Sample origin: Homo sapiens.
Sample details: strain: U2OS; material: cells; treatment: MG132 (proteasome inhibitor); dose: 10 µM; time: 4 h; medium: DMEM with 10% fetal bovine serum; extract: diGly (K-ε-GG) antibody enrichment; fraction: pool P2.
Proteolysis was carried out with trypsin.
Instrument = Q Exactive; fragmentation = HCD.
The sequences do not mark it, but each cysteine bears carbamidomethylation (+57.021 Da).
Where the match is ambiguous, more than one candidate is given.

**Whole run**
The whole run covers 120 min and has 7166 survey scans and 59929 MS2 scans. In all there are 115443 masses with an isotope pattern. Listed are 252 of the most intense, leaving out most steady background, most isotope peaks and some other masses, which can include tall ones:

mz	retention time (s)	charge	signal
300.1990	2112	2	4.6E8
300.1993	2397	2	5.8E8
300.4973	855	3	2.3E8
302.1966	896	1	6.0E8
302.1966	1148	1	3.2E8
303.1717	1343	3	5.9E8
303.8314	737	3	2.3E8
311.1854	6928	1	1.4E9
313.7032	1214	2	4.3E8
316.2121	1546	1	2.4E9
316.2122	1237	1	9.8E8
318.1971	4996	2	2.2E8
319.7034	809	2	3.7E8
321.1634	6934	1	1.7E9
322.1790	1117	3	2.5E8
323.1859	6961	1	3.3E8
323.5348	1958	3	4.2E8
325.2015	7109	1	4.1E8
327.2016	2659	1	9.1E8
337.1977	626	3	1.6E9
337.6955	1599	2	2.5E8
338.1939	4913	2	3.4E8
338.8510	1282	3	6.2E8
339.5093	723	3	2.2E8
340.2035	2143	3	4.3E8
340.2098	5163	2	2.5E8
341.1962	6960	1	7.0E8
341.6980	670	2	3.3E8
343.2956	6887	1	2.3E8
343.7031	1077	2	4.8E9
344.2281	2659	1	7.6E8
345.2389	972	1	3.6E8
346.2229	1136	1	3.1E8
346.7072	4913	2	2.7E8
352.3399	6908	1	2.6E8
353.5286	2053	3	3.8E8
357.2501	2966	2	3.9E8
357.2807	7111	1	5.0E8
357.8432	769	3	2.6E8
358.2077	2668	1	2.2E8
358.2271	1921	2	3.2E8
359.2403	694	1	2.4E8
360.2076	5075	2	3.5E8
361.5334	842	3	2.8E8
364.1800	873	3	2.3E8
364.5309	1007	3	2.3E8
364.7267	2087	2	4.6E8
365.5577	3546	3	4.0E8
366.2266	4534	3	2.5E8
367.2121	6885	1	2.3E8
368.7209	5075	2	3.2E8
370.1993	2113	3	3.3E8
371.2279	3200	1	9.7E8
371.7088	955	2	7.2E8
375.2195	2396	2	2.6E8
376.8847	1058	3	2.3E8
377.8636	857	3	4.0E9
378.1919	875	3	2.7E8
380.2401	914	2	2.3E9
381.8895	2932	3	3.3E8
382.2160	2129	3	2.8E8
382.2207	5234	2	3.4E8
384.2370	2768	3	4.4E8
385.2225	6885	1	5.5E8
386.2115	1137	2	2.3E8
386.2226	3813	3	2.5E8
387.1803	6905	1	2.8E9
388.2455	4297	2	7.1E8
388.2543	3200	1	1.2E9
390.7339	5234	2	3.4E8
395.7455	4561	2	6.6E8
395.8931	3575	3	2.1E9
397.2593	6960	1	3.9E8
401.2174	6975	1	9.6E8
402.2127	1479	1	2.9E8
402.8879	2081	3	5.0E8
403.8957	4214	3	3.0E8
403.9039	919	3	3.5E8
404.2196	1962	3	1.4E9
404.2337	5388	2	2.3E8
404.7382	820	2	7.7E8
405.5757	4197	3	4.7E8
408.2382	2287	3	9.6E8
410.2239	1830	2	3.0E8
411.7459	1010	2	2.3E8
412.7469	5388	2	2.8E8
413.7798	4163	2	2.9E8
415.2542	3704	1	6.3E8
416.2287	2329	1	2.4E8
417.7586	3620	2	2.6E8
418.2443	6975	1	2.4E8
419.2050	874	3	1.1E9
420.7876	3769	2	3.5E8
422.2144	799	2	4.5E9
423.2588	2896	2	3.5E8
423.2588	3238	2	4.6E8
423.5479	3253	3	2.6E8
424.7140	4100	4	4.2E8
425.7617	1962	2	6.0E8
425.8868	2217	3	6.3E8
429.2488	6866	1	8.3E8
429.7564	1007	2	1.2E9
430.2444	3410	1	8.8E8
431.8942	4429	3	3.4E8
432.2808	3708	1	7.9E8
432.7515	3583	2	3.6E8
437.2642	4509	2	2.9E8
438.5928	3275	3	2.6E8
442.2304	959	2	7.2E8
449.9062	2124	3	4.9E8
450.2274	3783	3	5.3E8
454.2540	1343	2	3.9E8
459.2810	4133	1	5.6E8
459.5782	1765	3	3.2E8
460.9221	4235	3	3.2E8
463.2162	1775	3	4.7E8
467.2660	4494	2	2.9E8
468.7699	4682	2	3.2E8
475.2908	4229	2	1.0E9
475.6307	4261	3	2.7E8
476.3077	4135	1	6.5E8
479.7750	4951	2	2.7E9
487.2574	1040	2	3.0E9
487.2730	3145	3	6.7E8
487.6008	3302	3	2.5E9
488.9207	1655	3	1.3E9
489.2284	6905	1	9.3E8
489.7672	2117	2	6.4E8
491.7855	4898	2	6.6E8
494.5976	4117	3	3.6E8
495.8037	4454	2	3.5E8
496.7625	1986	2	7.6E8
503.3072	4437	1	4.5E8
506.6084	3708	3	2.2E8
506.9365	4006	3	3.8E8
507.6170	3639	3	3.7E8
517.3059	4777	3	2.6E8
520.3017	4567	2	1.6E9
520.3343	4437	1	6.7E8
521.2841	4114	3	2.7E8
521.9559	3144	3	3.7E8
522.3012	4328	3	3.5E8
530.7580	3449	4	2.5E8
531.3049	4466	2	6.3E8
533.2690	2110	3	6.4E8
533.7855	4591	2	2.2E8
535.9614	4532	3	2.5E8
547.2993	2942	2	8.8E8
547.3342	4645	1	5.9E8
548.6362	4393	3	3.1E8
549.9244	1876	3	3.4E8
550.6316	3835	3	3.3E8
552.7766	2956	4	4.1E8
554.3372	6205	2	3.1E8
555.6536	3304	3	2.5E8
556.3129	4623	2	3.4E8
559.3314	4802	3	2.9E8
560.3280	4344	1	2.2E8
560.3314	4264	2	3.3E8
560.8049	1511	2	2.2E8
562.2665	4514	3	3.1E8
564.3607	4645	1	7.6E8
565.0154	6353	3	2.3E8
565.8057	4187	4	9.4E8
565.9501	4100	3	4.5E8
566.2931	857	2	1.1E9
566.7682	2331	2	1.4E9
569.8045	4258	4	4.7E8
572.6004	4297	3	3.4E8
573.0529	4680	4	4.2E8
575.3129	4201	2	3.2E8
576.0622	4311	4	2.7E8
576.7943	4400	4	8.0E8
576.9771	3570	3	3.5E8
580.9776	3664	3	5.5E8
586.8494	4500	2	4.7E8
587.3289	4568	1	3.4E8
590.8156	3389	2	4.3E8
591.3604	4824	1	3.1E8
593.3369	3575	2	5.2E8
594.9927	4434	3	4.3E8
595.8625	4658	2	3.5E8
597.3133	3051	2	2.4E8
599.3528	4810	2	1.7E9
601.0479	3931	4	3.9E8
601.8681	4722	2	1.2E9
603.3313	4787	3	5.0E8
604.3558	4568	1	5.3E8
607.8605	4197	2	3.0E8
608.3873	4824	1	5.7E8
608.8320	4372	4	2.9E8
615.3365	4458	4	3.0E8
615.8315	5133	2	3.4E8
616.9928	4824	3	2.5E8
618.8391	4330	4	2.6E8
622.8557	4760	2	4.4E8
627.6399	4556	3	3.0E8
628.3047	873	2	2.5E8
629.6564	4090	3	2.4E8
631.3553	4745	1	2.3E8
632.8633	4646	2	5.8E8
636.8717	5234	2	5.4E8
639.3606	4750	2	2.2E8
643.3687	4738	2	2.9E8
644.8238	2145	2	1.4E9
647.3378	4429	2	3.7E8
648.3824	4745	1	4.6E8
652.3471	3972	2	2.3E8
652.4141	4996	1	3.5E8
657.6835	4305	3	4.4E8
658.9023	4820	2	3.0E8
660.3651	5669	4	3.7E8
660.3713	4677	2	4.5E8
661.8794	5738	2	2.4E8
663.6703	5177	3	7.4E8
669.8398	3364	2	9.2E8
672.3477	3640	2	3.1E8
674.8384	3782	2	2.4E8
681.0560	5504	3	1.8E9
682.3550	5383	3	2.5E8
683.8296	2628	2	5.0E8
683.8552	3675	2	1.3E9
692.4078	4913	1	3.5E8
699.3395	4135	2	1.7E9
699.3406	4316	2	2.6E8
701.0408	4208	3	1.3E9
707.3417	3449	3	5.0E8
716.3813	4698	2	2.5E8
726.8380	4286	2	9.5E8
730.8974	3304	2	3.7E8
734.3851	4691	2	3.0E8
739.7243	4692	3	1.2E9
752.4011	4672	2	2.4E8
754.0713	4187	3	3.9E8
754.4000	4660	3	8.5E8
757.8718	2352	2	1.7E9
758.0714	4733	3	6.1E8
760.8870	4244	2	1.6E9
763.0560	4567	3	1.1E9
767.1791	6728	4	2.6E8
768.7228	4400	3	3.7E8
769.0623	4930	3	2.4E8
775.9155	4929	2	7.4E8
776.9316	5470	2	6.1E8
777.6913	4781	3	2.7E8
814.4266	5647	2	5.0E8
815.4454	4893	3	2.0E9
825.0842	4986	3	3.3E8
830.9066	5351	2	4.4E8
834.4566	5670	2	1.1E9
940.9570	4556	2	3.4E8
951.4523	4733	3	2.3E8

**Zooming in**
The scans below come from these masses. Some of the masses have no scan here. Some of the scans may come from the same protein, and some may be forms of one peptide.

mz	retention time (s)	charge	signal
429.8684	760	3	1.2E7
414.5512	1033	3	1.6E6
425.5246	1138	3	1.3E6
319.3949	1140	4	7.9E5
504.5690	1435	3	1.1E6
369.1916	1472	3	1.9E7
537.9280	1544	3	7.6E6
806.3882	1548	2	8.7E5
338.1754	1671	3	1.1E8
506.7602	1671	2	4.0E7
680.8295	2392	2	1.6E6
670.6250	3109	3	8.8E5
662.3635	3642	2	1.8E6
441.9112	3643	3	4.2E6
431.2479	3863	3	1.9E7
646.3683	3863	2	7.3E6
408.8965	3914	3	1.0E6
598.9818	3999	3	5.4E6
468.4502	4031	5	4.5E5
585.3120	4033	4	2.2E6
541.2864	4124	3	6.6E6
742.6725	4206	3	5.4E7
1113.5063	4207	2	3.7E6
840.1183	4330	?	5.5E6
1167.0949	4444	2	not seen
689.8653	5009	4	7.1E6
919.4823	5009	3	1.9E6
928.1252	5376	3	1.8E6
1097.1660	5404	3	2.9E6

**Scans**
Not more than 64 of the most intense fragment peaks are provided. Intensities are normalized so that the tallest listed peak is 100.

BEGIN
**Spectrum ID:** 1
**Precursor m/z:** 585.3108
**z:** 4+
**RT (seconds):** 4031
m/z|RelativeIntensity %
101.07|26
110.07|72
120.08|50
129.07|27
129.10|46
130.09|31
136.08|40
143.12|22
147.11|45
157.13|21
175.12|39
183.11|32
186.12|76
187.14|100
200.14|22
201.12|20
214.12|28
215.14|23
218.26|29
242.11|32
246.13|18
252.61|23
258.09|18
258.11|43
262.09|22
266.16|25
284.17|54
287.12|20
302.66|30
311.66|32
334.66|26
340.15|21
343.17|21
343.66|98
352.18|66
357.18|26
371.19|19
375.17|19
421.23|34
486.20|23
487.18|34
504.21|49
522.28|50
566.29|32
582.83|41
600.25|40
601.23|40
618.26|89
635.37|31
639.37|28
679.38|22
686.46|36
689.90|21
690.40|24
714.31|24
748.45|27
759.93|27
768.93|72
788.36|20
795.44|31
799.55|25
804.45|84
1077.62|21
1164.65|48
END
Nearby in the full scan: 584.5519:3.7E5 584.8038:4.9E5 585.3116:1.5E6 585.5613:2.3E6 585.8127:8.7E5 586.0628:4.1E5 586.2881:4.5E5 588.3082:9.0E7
Match: QDLM(+15.99)NIAGTTLSSK(+114.04)LLTHHK 99%
Annotation:
147.11 → y1
284.17 → y2
421.23 → y3
522.28 → y4
635.37 → y5
748.45 → y6
1077.62 → y8
1164.65 → y9
582.83 → y9²⁺
639.37 → y10²⁺
689.90 → y11²⁺
768.93 → y13²⁺
804.45 → y14²⁺
357.18 → b3
504.21 → b4
618.26 → b5
129.10 → y1-H2O
130.09 → y1-NH3
266.16 → y2-H2O
759.93 → y13-H2O²⁺
795.44 → y14-H2O²⁺
340.15 → b3-NH3
486.20 → b4-H2O
487.18 → b4-NH3
600.25 → b5-H2O
601.23 → b5-NH3
714.31 → b6-NH3
101.07 → a1
129.07 → internal AG
183.11 → internal LS-H2O
187.14 → internal TL-CO
201.12 → internal LS
215.14 → internal TL
262.09 → internal M(+15.99)N
375.17 → internal LM(+15.99)N
110.07 → imm H
690.40 → y11²⁺ iso1

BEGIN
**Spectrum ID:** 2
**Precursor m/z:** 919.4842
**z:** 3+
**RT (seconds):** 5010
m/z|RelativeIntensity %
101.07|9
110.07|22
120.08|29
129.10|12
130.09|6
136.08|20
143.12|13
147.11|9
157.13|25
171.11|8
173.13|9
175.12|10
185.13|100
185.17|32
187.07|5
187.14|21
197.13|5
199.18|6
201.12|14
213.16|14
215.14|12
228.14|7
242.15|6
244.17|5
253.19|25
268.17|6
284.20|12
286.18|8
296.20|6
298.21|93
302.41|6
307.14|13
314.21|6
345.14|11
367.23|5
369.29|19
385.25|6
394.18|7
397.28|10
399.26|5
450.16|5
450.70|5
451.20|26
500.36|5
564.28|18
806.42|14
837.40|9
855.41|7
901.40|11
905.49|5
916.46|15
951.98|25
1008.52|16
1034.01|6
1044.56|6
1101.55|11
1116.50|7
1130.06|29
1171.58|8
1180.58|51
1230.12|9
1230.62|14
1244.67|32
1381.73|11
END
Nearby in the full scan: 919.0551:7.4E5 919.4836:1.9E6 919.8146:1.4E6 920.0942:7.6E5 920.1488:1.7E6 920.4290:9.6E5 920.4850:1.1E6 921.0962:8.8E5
Match: LALVTGGEIASTFDHPELVK(+114.04)LGSCK 99%
Annotation:
147.11 → y1
307.14 → y2
394.18 → y3
451.20 → y4
564.28 → y5
806.42 → y6
905.49 → y7
1244.67 → y10
1381.73 → y11
916.46 → y15²⁺
951.98 → y16²⁺
1008.52 → y17²⁺
1101.55 → y19²⁺
1130.06 → y20²⁺
1180.58 → y21²⁺
1230.12 → y22²⁺
185.13 → b2
298.21 → b3
397.28 → b4
129.10 → y1-H2O
130.09 → y1-NH3
1171.58 → y21-H2O²⁺
157.13 → a2
369.29 → a4
143.12 → internal LG-CO
171.11 → internal LG
173.13 → internal VT-CO
185.17 → internal LV-CO
187.07 → internal GE
201.12 → internal VT
213.16 → internal LV
284.20 → internal ALV
296.20 → internal LVT-H2O
314.21 → internal LVT
345.14 → internal TGGE
385.25 → internal ALVT
110.07 → imm H
120.08 → imm F
1230.62 → y22²⁺ iso1

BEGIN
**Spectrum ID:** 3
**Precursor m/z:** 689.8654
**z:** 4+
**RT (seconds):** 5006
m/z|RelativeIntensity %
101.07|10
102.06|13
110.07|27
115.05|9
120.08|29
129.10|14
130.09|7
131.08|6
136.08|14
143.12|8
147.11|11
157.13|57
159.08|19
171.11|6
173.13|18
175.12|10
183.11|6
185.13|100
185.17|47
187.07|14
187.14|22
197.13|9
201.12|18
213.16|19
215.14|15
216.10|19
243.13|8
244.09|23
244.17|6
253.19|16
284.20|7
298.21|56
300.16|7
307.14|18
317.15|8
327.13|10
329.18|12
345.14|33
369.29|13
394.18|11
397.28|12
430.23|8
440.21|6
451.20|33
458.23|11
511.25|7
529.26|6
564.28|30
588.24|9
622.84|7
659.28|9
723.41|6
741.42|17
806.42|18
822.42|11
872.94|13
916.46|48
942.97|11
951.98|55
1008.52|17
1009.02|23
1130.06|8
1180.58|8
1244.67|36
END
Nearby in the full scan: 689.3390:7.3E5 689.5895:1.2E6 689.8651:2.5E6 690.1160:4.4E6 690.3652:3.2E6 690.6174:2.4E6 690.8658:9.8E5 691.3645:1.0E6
The same neutral mass as scan 2, in a different charge state and at about the same time. The peaks in common include that scan's y5, y6, y10, y15²⁺, y16²⁺, y17²⁺, y20²⁺ and y21²⁺.
Match: LALVTGGEIASTFDHPELVK(+114.04)LGSCK 99%
Annotation:
147.11 → y1
307.14 → y2
394.18 → y3
451.20 → y4
564.28 → y5
806.42 → y6
1244.67 → y10
622.84 → y10²⁺
822.42 → y13²⁺
872.94 → y14²⁺
916.46 → y15²⁺
951.98 → y16²⁺
1008.52 → y17²⁺
1130.06 → y20²⁺
1180.58 → y21²⁺
185.13 → b2
298.21 → b3
397.28 → b4
741.42 → b8
129.10 → y1-H2O
130.09 → y1-NH3
942.97 → y16-H2O²⁺
723.41 → b8-H2O
157.13 → a2
369.29 → a4
115.05 → internal GG
131.08 → internal TG-CO
143.12 → internal LG-CO
159.08 → internal TG
171.11 → internal LG
173.13 → internal VT-CO
183.11 → internal VT-H2O
185.17 → internal LV-CO
187.07 → internal GE
201.12 → internal VT
213.16 → internal LV
215.14 → internal EI-CO
216.10 → internal TGG
243.13 → internal EI
244.09 → internal GGE
284.20 → internal ALV
300.16 → internal GEI
345.14 → internal TGGE
102.06 → imm E
110.07 → imm H
120.08 → imm F
1009.02 → y17²⁺ iso1

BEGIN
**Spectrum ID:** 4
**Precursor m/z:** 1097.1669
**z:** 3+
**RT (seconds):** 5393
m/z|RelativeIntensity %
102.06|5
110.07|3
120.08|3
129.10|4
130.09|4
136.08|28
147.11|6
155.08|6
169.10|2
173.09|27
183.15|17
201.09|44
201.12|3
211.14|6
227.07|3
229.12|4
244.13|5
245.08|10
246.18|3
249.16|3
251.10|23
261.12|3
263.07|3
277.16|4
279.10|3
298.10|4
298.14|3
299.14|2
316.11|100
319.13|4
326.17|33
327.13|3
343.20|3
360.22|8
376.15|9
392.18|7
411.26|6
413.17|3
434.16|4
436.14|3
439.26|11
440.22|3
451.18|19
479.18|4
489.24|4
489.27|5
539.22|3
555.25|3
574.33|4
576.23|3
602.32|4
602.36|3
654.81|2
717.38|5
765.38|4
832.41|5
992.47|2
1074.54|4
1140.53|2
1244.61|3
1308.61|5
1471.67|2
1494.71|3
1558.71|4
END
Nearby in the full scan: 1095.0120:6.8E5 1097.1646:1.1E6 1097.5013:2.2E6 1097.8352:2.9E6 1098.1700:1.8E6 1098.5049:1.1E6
Match: AEDYPIDLYYLM(+15.99)DLSYSM(+15.99)K(+114.04)DDLENVK 99%
Annotation:
147.11 → y1
246.18 → y2
360.22 → y3
489.27 → y4
602.36 → y5
717.38 → y6
832.41 → y7
1074.54 → y8
1308.61 → y10
654.81 → y10²⁺
1471.67 → y11
1558.71 → y12
201.09 → b2
316.11 → b3
479.18 → b4
576.23 → b5
129.10 → y1-H2O
130.09 → y1-NH3
343.20 → y3-NH3
1244.61 → y10-CH4SO
1494.71 → y12-CH4SO
298.10 → b3-H2O
173.09 → a2
451.18 → a4
183.15 → internal PI-CO
201.12 → internal LS
211.14 → internal PI
227.07 → internal ED-H2O
229.12 → internal ID
245.08 → internal ED
249.16 → internal LY-CO
251.10 → internal SY
261.12 → internal YP
263.07 → internal M(+15.99)D
277.16 → internal LY
279.10 → internal DY
299.14 → internal YY-CO
326.17 → internal PID
327.13 → internal YY
376.15 → internal DYP
392.18 → internal DLY
439.26 → internal PIDL
440.22 → internal LYY
489.24 → internal DYPI
539.22 → internal YLM(+15.99)D
555.25 → internal DLYY
602.32 → internal PIDLY
765.38 → internal PIDLYY
102.06 → imm E
136.08 → imm Y

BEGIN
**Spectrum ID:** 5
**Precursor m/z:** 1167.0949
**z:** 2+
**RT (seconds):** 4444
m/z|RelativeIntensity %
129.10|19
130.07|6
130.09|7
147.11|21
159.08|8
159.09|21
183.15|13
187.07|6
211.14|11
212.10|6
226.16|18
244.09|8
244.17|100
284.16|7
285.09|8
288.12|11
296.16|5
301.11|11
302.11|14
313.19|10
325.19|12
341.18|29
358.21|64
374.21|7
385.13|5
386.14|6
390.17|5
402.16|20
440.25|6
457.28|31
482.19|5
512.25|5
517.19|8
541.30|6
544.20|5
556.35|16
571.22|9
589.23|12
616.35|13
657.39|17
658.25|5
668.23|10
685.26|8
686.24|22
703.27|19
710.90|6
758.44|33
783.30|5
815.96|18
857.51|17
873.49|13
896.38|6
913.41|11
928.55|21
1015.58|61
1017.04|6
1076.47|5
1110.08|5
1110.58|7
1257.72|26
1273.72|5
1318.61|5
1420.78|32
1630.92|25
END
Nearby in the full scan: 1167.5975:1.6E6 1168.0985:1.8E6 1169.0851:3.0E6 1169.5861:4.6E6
Match: WDTGENPIYK(+114.04)SAVTTVVNPK 99%
Annotation:
147.11 → y1
244.17 → y2
358.21 → y3
457.28 → y4
556.35 → y5
657.39 → y6
758.44 → y7
857.51 → y8
928.55 → y9
1015.58 → y10
1257.72 → y11
1420.78 → y12
710.90 → y12²⁺
1630.92 → y14
815.96 → y14²⁺
302.11 → b2
589.23 → b5
703.27 → b6
913.41 → b8
1076.47 → b9
1318.61 → b10
129.10 → y1-H2O
130.09 → y1-NH3
226.16 → y2-H2O
341.18 → y3-NH3
440.25 → y4-NH3
571.22 → b5-H2O
685.26 → b6-H2O
686.24 → b6-NH3
783.30 → b7-NH3
896.38 → b8-NH3
159.08 → internal TG
183.15 → internal PI-CO
187.07 → internal GE
211.14 → internal PI
212.10 → internal NP
244.09 → internal EN
288.12 → internal TGE
301.11 → internal GEN
313.19 → internal VVN
325.19 → internal NPI
374.21 → internal PIY
402.16 → internal TGEN
616.35 → internal PIYK(+114.04)
159.09 → imm W

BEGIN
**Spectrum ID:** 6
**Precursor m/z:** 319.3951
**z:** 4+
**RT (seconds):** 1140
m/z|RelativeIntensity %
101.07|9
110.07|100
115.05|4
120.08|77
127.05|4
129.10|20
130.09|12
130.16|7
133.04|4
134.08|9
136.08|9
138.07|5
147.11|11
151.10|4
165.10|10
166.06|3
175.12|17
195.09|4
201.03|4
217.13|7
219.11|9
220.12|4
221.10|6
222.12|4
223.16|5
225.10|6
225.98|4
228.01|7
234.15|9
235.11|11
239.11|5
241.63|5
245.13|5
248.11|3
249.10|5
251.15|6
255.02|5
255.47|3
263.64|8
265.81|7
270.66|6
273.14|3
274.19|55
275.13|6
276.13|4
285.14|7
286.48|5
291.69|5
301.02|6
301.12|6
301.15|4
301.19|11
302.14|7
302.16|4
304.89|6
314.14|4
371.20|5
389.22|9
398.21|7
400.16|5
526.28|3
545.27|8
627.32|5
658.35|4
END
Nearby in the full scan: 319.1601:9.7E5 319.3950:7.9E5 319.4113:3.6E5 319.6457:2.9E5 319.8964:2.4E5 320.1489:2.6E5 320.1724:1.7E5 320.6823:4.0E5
Match: GCDFHISSHSK 99%
Annotation:
147.11 → y1
234.15 → y2
371.20 → y3
545.27 → y5
273.14 → y5²⁺
658.35 → y6
220.12 → y6³⁺
398.21 → y7²⁺
265.81 → y7³⁺
129.10 → y1-H2O
130.09 → y1-NH3
400.16 → b7-H2O²⁺
223.16 → internal HI-CO
225.10 → internal SH
251.15 → internal HI
285.14 → internal FH
110.07 → imm H
120.08 → imm F
133.04 → imm C(cam)

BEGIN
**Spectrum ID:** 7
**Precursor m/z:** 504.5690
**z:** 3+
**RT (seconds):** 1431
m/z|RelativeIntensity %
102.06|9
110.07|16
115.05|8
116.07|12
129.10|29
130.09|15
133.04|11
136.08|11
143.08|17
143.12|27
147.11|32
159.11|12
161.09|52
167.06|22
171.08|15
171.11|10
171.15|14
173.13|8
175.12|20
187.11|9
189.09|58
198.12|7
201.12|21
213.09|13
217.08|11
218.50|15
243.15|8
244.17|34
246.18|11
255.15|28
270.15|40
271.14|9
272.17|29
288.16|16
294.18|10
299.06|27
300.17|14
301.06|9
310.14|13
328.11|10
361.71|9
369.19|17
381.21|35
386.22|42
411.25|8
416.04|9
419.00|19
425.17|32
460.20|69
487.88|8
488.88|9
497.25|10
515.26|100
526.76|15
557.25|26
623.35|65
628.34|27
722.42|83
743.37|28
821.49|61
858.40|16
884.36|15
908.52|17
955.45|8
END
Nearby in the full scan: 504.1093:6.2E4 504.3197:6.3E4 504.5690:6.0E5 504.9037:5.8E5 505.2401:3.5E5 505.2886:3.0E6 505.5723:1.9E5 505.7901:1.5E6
Match: K(+114.04)GCPPDDIENPR 99%
Annotation:
175.12 → y1
272.17 → y2
386.22 → y3
515.26 → y4
628.34 → y5
743.37 → y6
858.40 → y7
955.45 → y8
526.76 → y9²⁺
300.17 → b2
460.20 → b3
557.25 → b4
884.36 → b7
255.15 → y2-NH3
369.19 → y3-NH3
497.25 → y4-H2O
310.14 → internal PPD
328.11 → internal PDD
425.17 → internal PPDD
102.06 → imm E
133.04 → imm C(cam)

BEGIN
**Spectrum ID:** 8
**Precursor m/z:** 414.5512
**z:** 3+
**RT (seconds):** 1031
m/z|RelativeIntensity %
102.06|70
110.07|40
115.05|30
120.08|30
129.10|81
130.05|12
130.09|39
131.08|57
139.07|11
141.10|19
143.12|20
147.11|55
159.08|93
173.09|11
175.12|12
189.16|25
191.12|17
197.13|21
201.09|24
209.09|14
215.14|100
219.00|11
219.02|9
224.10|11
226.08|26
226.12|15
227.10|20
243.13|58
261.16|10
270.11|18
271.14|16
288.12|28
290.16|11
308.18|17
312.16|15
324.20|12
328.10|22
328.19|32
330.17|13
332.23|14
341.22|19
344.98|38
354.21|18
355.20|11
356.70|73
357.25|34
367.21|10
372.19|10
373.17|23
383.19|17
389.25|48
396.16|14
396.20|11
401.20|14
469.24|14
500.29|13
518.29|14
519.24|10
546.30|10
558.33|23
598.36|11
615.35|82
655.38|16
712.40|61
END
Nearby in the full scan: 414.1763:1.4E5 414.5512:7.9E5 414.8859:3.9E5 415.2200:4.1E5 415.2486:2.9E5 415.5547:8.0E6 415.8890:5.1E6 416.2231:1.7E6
Match: LESAEPPEK(+114.04)K 99%
Annotation:
147.11 → y1
389.25 → y2
518.29 → y3
615.35 → y4
308.18 → y4²⁺
712.40 → y5
356.70 → y5²⁺
243.13 → b2
330.17 → b3
401.20 → b4
129.10 → y1-H2O
130.09 → y1-NH3
500.29 → y3-H2O
312.16 → b3-H2O
383.19 → b4-H2O
215.14 → a2
270.11 → internal ESA-H2O
288.12 → internal ESA
469.24 → internal PEK(+114.04)
102.06 → imm E

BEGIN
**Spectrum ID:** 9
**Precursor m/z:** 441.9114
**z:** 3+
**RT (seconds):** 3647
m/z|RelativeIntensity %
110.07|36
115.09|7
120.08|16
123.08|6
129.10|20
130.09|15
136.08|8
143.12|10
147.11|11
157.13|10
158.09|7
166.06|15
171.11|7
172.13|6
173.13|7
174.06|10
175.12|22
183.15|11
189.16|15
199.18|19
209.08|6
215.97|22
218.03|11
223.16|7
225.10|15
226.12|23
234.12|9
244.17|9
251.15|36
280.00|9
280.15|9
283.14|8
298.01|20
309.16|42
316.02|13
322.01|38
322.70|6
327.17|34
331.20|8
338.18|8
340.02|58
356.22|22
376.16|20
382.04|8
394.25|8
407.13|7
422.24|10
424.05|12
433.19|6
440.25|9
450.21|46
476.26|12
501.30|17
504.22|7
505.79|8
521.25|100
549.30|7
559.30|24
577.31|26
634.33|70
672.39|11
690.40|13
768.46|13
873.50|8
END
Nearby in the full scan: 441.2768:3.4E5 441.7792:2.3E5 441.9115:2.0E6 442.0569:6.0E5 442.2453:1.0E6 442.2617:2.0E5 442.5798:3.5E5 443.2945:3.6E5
Match: IHPQTIIAGW(+31.99)R 90%
Annotation:
175.12 → y1
450.21 → y3
521.25 → y4
634.33 → y5
251.15 → b2
476.26 → b4
577.31 → b5
690.40 → b6
158.09 → y1-NH3
376.16 → y2-NH3
433.19 → y3-NH3
504.22 → y4-NH3
309.16 → y5-NH3²⁺
559.30 → b5-H2O
280.15 → b5-H2O²⁺
672.39 → b6-H2O
223.16 → a2
226.12 → internal PQ
327.17 → internal PQT
440.25 → internal PQTI
110.07 → imm H

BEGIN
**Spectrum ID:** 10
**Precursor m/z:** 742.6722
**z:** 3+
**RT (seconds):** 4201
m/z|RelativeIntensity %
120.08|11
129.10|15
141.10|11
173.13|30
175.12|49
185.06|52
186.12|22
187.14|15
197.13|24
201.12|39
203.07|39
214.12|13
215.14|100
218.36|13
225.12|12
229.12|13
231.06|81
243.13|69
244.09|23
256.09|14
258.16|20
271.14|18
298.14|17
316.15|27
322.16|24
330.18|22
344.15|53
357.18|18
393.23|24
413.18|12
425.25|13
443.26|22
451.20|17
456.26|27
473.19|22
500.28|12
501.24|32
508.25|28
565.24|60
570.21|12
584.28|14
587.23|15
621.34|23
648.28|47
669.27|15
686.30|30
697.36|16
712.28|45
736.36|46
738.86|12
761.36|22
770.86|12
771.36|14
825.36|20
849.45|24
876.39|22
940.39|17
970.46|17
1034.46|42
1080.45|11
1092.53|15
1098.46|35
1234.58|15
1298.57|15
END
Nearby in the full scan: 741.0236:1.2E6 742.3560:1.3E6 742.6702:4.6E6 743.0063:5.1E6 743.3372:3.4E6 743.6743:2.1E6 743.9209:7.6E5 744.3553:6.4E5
Match: DDLENVK(+114.04)SLGTDLM(+15.99)NEM(+15.99)R 99%
Annotation:
175.12 → y1
322.16 → y2
451.20 → y3
565.24 → y4
712.28 → y5
825.36 → y6
413.18 → y6²⁺
940.39 → y7
1098.46 → y9
1298.57 → y11
770.86 → y12²⁺
231.06 → b2
344.15 → b3
473.19 → b4
587.23 → b5
686.30 → b6
258.16 → y2-CH4SO
501.24 → y4-CH4SO
648.28 → y5-CH4SO
761.36 → y6-CH4SO
876.39 → y7-CH4SO
1034.46 → y9-CH4SO
1080.45 → y9-H2O
1234.58 → y11-CH4SO
738.86 → y12-CH4SO²⁺
570.21 → b5-NH3
669.27 → b6-NH3
203.07 → a2
316.15 → a3
357.18 → internal LEN
425.25 → internal K(+114.04)SL-H2O
443.26 → internal K(+114.04)SL
456.26 → internal NVK(+114.04)
500.28 → internal K(+114.04)SLG
771.36 → y12²⁺ iso1

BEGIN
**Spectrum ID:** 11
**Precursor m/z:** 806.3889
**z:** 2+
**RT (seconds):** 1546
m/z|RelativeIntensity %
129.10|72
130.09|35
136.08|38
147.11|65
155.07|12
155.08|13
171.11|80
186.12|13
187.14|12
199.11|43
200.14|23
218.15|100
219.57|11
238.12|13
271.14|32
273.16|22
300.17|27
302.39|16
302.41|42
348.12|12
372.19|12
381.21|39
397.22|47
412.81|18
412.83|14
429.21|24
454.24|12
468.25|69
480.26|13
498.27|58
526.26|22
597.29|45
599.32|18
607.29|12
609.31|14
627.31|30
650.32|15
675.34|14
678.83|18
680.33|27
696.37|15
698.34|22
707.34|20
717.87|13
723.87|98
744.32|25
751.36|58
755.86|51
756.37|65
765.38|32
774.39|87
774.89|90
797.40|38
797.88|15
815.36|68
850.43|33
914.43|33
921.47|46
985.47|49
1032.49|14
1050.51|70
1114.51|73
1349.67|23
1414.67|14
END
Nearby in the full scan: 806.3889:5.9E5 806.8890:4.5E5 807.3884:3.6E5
Match: TPGK(+114.04)EAVAM(+15.99)ESYAK 99%
Annotation:
147.11 → y1
218.15 → y2
381.21 → y3
468.25 → y4
597.29 → y5
744.32 → y6
815.36 → y7
914.43 → y8
985.47 → y9
1114.51 → y10
678.83 → y11²⁺
707.34 → y12²⁺
755.86 → y13²⁺
199.11 → b2
498.27 → b4
627.31 → b5
698.34 → b6
129.10 → y1-H2O
130.09 → y1-NH3
200.14 → y2-H2O
751.36 → y7-CH4SO
850.43 → y8-CH4SO
921.47 → y9-CH4SO
1050.51 → y10-CH4SO
1349.67 → y12-CH4SO
675.34 → y12-CH4SO²⁺
723.87 → y13-CH4SO²⁺
238.12 → b3-H2O
480.26 → b4-H2O
680.33 → b6-H2O
607.29 → b11-H2O²⁺
171.11 → a2
599.32 → a5
774.39 → p-CH4SO²⁺
155.08 → internal PG
300.17 → internal GK(+114.04)
348.12 → internal AM(+15.99)E
372.19 → internal K(+114.04)E
397.22 → internal PGK(+114.04)
429.21 → internal GK(+114.04)E
526.26 → internal PGK(+114.04)E
696.37 → internal PGK(+114.04)EAV
136.08 → imm Y
756.37 → y13²⁺ iso1
774.89 → p-CH4SO²⁺ iso1

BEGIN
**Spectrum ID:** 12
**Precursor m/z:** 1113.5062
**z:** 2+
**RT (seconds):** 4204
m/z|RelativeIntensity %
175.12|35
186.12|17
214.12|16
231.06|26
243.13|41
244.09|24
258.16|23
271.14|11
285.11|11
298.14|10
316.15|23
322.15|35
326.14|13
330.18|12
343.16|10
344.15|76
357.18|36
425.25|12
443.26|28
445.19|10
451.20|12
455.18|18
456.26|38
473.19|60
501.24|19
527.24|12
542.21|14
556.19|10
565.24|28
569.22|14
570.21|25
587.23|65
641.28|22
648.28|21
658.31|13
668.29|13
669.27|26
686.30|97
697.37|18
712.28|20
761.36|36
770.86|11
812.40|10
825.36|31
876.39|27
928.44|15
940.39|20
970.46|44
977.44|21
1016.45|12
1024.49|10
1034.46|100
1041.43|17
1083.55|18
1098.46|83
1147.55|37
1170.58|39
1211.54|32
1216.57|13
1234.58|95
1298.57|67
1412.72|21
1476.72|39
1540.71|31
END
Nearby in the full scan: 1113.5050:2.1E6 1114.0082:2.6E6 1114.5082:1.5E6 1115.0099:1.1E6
The same neutral mass as scan 10, at another charge and at about the same time. Shared peaks include scan 10's y3, y4, y5, y6, y7, y9, y11 and y12²⁺.
Match: DDLENVK(+114.04)SLGTDLM(+15.99)NEM(+15.99)R 99%
Annotation:
175.12 → y1
322.15 → y2
451.20 → y3
565.24 → y4
712.28 → y5
825.36 → y6
940.39 → y7
1041.43 → y8
1098.46 → y9
1211.54 → y10
1298.57 → y11
1540.71 → y12
770.86 → y12²⁺
231.06 → b2
344.15 → b3
473.19 → b4
587.23 → b5
686.30 → b6
928.44 → b7
258.16 → y2-CH4SO
501.24 → y4-CH4SO
648.28 → y5-CH4SO
761.36 → y6-CH4SO
876.39 → y7-CH4SO
977.44 → y8-CH4SO
1034.46 → y9-CH4SO
1147.55 → y10-CH4SO
1234.58 → y11-CH4SO
641.28 → y11-NH3²⁺
1476.72 → y12-CH4SO
326.14 → b3-H2O
455.18 → b4-H2O
569.22 → b5-H2O
570.21 → b5-NH3
668.29 → b6-H2O
669.27 → b6-NH3
316.15 → a3
445.19 → a4
658.31 → a6
186.12 → internal NV-CO
214.12 → internal NV
243.13 → internal LE
244.09 → internal EN
330.18 → internal K(+114.04)S
343.16 → internal ENV
357.18 → internal LEN
425.25 → internal K(+114.04)SL-H2O
443.26 → internal K(+114.04)SL
456.26 → internal NVK(+114.04)

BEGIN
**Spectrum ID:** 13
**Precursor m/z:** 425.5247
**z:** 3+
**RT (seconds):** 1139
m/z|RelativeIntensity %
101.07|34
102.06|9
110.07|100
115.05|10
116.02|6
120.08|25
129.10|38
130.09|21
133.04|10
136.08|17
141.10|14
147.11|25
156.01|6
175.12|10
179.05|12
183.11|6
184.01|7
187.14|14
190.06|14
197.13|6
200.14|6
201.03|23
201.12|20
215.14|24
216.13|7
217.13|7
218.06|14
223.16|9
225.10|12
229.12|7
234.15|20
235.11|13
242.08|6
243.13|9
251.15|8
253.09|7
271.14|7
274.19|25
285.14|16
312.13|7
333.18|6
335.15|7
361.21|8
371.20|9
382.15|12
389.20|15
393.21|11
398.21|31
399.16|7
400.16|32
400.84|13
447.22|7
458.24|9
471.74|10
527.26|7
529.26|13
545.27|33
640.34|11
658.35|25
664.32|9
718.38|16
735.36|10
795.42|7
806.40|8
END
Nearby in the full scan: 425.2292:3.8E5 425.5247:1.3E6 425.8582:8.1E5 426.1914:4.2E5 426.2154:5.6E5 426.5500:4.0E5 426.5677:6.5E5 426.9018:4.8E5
The same neutral mass as scan 6, at another charge and at about the same time. Shared peaks include that scan's y1, y2, y3, y5, y6 and y7²⁺.
Match: GCDFHISSHSK 99%
Annotation:
147.11 → y1
234.15 → y2
371.20 → y3
458.24 → y4
545.27 → y5
658.35 → y6
795.42 → y7
398.21 → y7²⁺
471.74 → y8²⁺
529.26 → y9²⁺
218.06 → b2
129.10 → y1-H2O
130.09 → y1-NH3
216.13 → y2-H2O
527.26 → y5-H2O
640.34 → y6-H2O
389.20 → y7-H2O²⁺
400.16 → b7-H2O²⁺
190.06 → a2
183.11 → internal IS-H2O
201.12 → internal IS
223.16 → internal HI-CO
225.10 → internal SH
251.15 → internal HI
285.14 → internal FH
312.13 → internal SSH
399.16 → internal SSHS
110.07 → imm H
120.08 → imm F
133.04 → imm C(cam)

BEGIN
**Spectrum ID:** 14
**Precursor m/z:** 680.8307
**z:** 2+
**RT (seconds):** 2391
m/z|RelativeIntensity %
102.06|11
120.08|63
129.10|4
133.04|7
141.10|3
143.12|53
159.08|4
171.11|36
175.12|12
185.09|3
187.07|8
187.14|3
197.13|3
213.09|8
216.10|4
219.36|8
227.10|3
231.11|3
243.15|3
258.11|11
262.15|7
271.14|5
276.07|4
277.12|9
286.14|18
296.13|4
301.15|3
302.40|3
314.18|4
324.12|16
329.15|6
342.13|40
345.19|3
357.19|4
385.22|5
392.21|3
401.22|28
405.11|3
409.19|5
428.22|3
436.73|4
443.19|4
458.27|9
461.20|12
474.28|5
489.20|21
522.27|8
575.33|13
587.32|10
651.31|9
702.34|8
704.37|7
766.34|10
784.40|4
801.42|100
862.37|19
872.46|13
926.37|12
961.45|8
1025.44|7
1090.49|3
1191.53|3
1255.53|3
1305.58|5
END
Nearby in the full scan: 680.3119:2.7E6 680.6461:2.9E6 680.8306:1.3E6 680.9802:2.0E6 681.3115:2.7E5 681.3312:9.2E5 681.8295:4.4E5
Match: (-17.03)-QTEFAPETGK(+114.04)R 99%
Annotation:
175.12 → y1
474.28 → y3
575.33 → y4
704.37 → y5
801.42 → y6
401.22 → y6²⁺
872.46 → y7
436.73 → y7²⁺
213.09 → b2
342.13 → b3
489.20 → b4
784.40 → y6-NH3
392.21 → y6-H2O²⁺
428.22 → y7-NH3²⁺
324.12 → b3-H2O
185.09 → a2
461.20 → a4
159.08 → internal TG
227.10 → internal PE
277.12 → internal EF
102.06 → imm E
120.08 → imm F

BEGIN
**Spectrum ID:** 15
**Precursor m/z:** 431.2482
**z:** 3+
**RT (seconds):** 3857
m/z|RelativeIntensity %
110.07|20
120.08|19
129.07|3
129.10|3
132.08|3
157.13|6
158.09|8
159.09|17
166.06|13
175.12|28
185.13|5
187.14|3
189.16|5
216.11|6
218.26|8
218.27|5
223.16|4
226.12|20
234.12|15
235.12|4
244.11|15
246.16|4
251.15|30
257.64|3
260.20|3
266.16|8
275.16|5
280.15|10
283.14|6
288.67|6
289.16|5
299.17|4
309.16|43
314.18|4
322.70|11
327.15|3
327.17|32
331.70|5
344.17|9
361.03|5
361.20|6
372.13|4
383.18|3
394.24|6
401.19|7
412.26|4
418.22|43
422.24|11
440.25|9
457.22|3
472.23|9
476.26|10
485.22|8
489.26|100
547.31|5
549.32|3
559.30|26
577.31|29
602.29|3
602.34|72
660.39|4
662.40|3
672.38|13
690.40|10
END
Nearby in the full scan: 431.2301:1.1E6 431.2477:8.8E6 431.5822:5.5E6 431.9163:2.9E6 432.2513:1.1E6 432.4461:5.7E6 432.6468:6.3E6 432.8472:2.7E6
Relative to scan 9, the neutral mass is about 31.99 Da lighter. Recurring here: scan 9's b2, b4, b5, b6 and y1. Shifted by that mass: scan 9's y3 to 418.22, y4 to 489.26, y5 to 602.34.
Match: IHPQTIIAGWR 99%
Annotation:
175.12 → y1
361.20 → y2
418.22 → y3
489.26 → y4
602.34 → y5
251.15 → b2
476.26 → b4
577.31 → b5
289.16 → b5²⁺
690.40 → b6
158.09 → y1-NH3
344.17 → y2-NH3
401.19 → y3-NH3
472.23 → y4-NH3
280.15 → b5-H2O²⁺
672.38 → b6-H2O
223.16 → a2
549.32 → a5
662.40 → a6
129.07 → internal AG
157.13 → internal IA-CO
185.13 → internal IA
216.11 → internal GW-CO
226.12 → internal PQ
235.12 → internal HP
244.11 → internal GW
309.16 → internal PQT-H2O
327.17 → internal PQT
440.25 → internal PQTI
110.07 → imm H
159.09 → imm W

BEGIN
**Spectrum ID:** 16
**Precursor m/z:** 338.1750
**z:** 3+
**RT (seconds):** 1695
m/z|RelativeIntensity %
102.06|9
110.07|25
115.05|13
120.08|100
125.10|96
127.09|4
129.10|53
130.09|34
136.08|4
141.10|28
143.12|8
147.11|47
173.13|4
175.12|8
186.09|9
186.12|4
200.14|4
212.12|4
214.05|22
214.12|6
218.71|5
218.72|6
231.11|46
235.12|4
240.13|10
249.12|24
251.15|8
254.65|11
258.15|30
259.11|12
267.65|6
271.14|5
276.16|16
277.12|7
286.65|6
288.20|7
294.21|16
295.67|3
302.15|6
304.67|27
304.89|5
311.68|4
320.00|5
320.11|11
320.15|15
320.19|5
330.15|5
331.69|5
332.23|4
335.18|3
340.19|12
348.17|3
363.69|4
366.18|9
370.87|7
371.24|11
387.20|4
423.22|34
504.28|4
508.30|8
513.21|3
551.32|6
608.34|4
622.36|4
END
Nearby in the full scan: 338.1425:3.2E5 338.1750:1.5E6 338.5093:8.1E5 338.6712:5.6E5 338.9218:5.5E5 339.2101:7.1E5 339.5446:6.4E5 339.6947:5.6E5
Match: EFAK(+114.04)FEK 95%
Annotation:
147.11 → y1
276.16 → y2
423.22 → y3
212.12 → y3²⁺
277.12 → b2
129.10 → y1-H2O
130.09 → y1-NH3
258.15 → y2-H2O
259.11 → b2-H2O
330.15 → b3-H2O
102.06 → a1
249.12 → a2
120.08 → imm F

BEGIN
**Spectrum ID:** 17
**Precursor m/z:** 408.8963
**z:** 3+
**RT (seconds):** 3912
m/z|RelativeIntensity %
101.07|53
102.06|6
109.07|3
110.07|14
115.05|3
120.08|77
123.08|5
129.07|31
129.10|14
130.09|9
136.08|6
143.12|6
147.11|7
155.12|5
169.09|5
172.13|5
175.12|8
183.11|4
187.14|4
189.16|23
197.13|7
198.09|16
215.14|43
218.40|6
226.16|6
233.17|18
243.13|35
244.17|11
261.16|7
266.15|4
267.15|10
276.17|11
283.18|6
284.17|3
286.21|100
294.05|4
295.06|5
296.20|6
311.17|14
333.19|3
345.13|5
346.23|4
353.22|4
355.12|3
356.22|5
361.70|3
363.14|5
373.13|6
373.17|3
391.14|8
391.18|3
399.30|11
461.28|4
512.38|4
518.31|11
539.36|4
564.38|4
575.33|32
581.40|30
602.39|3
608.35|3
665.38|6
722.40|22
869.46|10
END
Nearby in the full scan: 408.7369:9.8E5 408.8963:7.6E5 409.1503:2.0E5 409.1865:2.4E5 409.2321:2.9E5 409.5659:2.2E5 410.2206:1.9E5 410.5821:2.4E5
Match: LEIFFGK(+114.04)TR 99%
Annotation:
175.12 → y1
276.17 → y2
518.31 → y3
575.33 → y4
722.40 → y5
361.70 → y5²⁺
869.46 → y6
243.13 → b2
356.22 → b3
215.14 → a2
102.06 → imm E
120.08 → imm F

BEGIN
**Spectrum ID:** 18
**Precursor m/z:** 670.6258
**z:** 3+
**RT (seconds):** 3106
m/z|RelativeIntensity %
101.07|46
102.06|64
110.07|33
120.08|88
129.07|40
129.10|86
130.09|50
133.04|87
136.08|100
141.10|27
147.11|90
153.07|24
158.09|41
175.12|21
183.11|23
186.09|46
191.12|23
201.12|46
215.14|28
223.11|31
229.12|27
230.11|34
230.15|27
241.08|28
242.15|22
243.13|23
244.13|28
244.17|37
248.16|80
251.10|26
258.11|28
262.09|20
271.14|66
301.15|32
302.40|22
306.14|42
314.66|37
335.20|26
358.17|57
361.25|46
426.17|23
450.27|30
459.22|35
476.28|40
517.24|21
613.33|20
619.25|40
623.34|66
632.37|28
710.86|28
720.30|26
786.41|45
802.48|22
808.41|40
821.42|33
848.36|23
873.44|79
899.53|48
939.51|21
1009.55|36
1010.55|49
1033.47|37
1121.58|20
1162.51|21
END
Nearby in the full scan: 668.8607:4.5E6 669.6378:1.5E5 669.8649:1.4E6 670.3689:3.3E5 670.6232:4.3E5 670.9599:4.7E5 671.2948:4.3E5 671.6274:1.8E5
Match: K(+114.04)DTCTQECSYFN(+0.98)ITK 90%
Annotation:
147.11 → y1
248.16 → y2
361.25 → y3
476.28 → y4
623.34 → y5
786.41 → y6
873.44 → y7
1033.47 → y8
517.24 → y8²⁺
1162.51 → y9
358.17 → b2
459.22 → b3
230.11 → b3²⁺
619.25 → b4
720.30 → b5
848.36 → b6
129.10 → y1-H2O
130.09 → y1-NH3
230.15 → y2-H2O
426.17 → internal YFN(+0.98)
101.07 → imm Q
102.06 → imm E
120.08 → imm F
133.04 → imm C(cam)
136.08 → imm Y

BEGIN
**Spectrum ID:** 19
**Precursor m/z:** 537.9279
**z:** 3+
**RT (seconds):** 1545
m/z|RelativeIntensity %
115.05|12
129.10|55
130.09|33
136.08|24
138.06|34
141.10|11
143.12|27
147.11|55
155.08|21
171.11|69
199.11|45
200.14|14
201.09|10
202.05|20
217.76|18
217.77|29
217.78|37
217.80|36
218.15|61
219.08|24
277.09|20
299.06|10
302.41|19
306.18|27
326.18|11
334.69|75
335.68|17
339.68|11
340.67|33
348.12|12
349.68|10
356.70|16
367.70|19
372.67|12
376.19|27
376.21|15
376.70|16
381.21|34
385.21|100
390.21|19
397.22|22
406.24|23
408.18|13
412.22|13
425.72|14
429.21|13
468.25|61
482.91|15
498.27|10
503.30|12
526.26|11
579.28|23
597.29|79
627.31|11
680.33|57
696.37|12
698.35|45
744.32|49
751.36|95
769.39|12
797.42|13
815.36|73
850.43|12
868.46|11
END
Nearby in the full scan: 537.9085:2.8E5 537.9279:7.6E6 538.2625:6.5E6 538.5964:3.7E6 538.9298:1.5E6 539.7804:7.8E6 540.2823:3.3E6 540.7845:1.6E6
Same neutral mass as scan 11, in a different charge state and at about the same time. The peaks in common include that scan's b6, y1, y2, y3, y4, y5, y6 and y7.
Match: TPGK(+114.04)EAVAM(+15.99)ESYAK 99%
Annotation:
147.11 → y1
218.15 → y2
381.21 → y3
468.25 → y4
597.29 → y5
744.32 → y6
372.67 → y6²⁺
815.36 → y7
408.18 → y7²⁺
199.11 → b2
498.27 → b4
627.31 → b5
698.35 → b6
349.68 → b6²⁺
797.42 → b7
868.46 → b8
129.10 → y1-H2O
130.09 → y1-NH3
200.14 → y2-H2O
579.28 → y5-H2O
680.33 → y6-CH4SO
340.67 → y6-CH4SO²⁺
751.36 → y7-CH4SO
376.19 → y7-CH4SO²⁺
850.43 → y8-CH4SO
390.21 → b7-H2O²⁺
425.72 → b8-H2O²⁺
171.11 → a2
155.08 → internal PG
201.09 → internal EA
219.08 → internal AM(+15.99)
277.09 → internal M(+15.99)E
348.12 → internal AM(+15.99)E
397.22 → internal PGK(+114.04)
429.21 → internal GK(+114.04)E
526.26 → internal PGK(+114.04)E
696.37 → internal PGK(+114.04)EAV
136.08 → imm Y

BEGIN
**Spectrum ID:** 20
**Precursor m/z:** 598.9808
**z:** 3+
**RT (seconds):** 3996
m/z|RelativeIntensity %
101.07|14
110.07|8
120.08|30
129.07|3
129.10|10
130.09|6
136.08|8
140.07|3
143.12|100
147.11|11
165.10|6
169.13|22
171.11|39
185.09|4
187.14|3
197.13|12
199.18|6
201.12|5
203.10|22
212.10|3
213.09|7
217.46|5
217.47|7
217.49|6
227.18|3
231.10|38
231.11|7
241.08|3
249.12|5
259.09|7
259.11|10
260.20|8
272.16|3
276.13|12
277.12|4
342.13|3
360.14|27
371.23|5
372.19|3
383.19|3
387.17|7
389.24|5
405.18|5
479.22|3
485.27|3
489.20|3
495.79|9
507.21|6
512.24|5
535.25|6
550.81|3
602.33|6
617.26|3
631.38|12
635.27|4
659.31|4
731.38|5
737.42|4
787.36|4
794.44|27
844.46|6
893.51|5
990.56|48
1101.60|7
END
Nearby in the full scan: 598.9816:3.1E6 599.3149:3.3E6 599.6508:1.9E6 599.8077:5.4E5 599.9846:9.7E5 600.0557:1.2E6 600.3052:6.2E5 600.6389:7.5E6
Match: AVTEEFQPVYK(+114.04)ELK 99%
Annotation:
147.11 → y1
260.20 → y2
389.24 → y3
631.38 → y4
794.44 → y5
893.51 → y6
990.56 → y7
495.79 → y7²⁺
171.11 → b2
272.16 → b3
129.10 → y1-H2O
130.09 → y1-NH3
371.23 → y3-H2O
1101.60 → y8-NH3
550.81 → y8-H2O²⁺
383.19 → b4-H2O
512.24 → b5-H2O
659.31 → b6-H2O
787.36 → b7-H2O
143.12 → a2
169.13 → internal PV-CO
197.13 → internal PV
201.12 → internal VT
203.10 → internal TE-CO
213.09 → internal TE-H2O
231.10 → internal TE
241.08 → internal EE-H2O
249.12 → internal EF-CO
259.09 → internal EE
259.11 → internal EF-H2O
276.13 → internal FQ
277.12 → internal EF
342.13 → internal TEE-H2O
360.14 → internal TEE
372.19 → internal K(+114.04)E
387.17 → internal EFQ-H2O
405.18 → internal EFQ
485.27 → internal K(+114.04)EL
507.21 → internal TEEF
535.25 → internal YK(+114.04)E
602.33 → internal PVYK(+114.04)
731.38 → internal PVYK(+114.04)E
844.46 → internal PVYK(+114.04)EL
101.07 → imm Q
120.08 → imm F
136.08 → imm Y

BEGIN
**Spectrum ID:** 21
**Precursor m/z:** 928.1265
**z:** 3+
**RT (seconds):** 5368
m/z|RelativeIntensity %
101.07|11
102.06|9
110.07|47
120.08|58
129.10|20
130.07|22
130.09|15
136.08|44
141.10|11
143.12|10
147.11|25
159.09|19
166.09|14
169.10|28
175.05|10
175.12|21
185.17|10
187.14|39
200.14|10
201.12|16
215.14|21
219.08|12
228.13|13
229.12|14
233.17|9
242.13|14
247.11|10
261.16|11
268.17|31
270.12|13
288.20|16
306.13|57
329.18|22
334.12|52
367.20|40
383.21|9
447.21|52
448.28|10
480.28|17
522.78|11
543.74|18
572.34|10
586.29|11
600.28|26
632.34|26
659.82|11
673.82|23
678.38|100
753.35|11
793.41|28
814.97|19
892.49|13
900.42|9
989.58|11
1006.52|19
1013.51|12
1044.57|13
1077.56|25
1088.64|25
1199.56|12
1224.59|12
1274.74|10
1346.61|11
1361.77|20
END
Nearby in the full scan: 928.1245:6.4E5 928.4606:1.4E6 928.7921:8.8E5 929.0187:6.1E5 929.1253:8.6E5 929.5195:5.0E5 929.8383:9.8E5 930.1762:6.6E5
Match: M(+15.99)WISSAEHAGLFLVM(+15.99)ANVDPTIGYK 99%
Annotation:
147.11 → y1
367.20 → y3
480.28 → y4
678.38 → y6
793.41 → y7
892.49 → y8
1006.52 → y9
1077.56 → y10
1224.59 → y11
334.12 → b2
447.21 → b3
543.74 → b10²⁺
1199.56 → b11
600.28 → b11²⁺
1346.61 → b12
673.82 → b12²⁺
129.10 → y1-H2O
130.09 → y1-NH3
270.12 → b2-CH4SO
383.21 → b3-CH4SO
306.13 → a2
187.14 → internal TI-CO
201.12 → internal IS
215.14 → internal TI
219.08 → internal M(+15.99)A
233.17 → internal LF-CO
247.11 → internal VM(+15.99)
261.16 → internal LF
102.06 → imm E
110.07 → imm H
120.08 → imm F
136.08 → imm Y
159.09 → imm W

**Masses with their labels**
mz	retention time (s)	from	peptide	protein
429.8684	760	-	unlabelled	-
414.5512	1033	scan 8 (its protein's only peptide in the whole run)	LESAEPPEK(+114.04)K	ARID3A (rests on one peptide)
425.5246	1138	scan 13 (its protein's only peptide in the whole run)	GCDFHISSHSK	POC5 (rests on one peptide)
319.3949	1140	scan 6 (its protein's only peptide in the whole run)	GCDFHISSHSK	POC5 (rests on one peptide)
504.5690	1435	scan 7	K(+114.04)GCPPDDIENPR	ITGB1
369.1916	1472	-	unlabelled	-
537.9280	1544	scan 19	TPGK(+114.04)EAVAM(+15.99)ESYAK	CCT2
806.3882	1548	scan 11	TPGK(+114.04)EAVAM(+15.99)ESYAK	CCT2
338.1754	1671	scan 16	EFAK(+114.04)FEK	ITGB1
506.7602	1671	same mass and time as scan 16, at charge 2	EFAK(+114.04)FEK	ITGB1
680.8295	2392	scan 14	(-17.03)-QTEFAPETGK(+114.04)R	ARL14EP
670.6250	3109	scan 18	K(+114.04)DTCTQECSYFN(+0.98)ITK	ITGB1
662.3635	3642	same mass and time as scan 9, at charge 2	IHPQTIIAGW(+31.99)R	CCT2
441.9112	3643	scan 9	IHPQTIIAGW(+31.99)R	CCT2
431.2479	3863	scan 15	IHPQTIIAGWR	CCT2
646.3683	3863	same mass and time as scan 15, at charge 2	IHPQTIIAGWR	CCT2
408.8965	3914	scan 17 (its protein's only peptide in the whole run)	LEIFFGK(+114.04)TR	IFI35 (rests on one peptide)
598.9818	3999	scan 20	AVTEEFQPVYK(+114.04)ELK	ITGB1
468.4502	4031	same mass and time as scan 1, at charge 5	QDLM(+15.99)NIAGTTLSSK(+114.04)LLTHHK	CCT2
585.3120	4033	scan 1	QDLM(+15.99)NIAGTTLSSK(+114.04)LLTHHK	CCT2
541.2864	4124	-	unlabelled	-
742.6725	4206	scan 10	DDLENVK(+114.04)SLGTDLM(+15.99)NEM(+15.99)R	ITGB1
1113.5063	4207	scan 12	DDLENVK(+114.04)SLGTDLM(+15.99)NEM(+15.99)R	ITGB1
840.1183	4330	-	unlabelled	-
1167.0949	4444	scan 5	WDTGENPIYK(+114.04)SAVTTVVNPK	ITGB1
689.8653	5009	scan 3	LALVTGGEIASTFDHPELVK(+114.04)LGSCK	CCT2
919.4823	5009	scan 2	LALVTGGEIASTFDHPELVK(+114.04)LGSCK	CCT2
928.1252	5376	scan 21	M(+15.99)WISSAEHAGLFLVM(+15.99)ANVDPTIGYK	ACADSB
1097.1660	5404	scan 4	AEDYPIDLYYLM(+15.99)DLSYSM(+15.99)K(+114.04)DDLENVK	ITGB1

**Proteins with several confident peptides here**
- Scans 1, 2, 3, 9, 11, 15 and 19: 4 peptides of T-complex protein 1 subunit beta (CCT2, P78371). These scans cover residues 121-131, 157-176, 323-347 and 428-441 of its 535 residues.
- Scans 4, 5, 7, 10, 12, 16, 18 and 20: 7 peptides of Integrin beta-1 (ITGB1, P05556). These scans cover residues 73-84, 138-174, 336-349, 658-672, 762-768 and 775-794 of its 798 residues.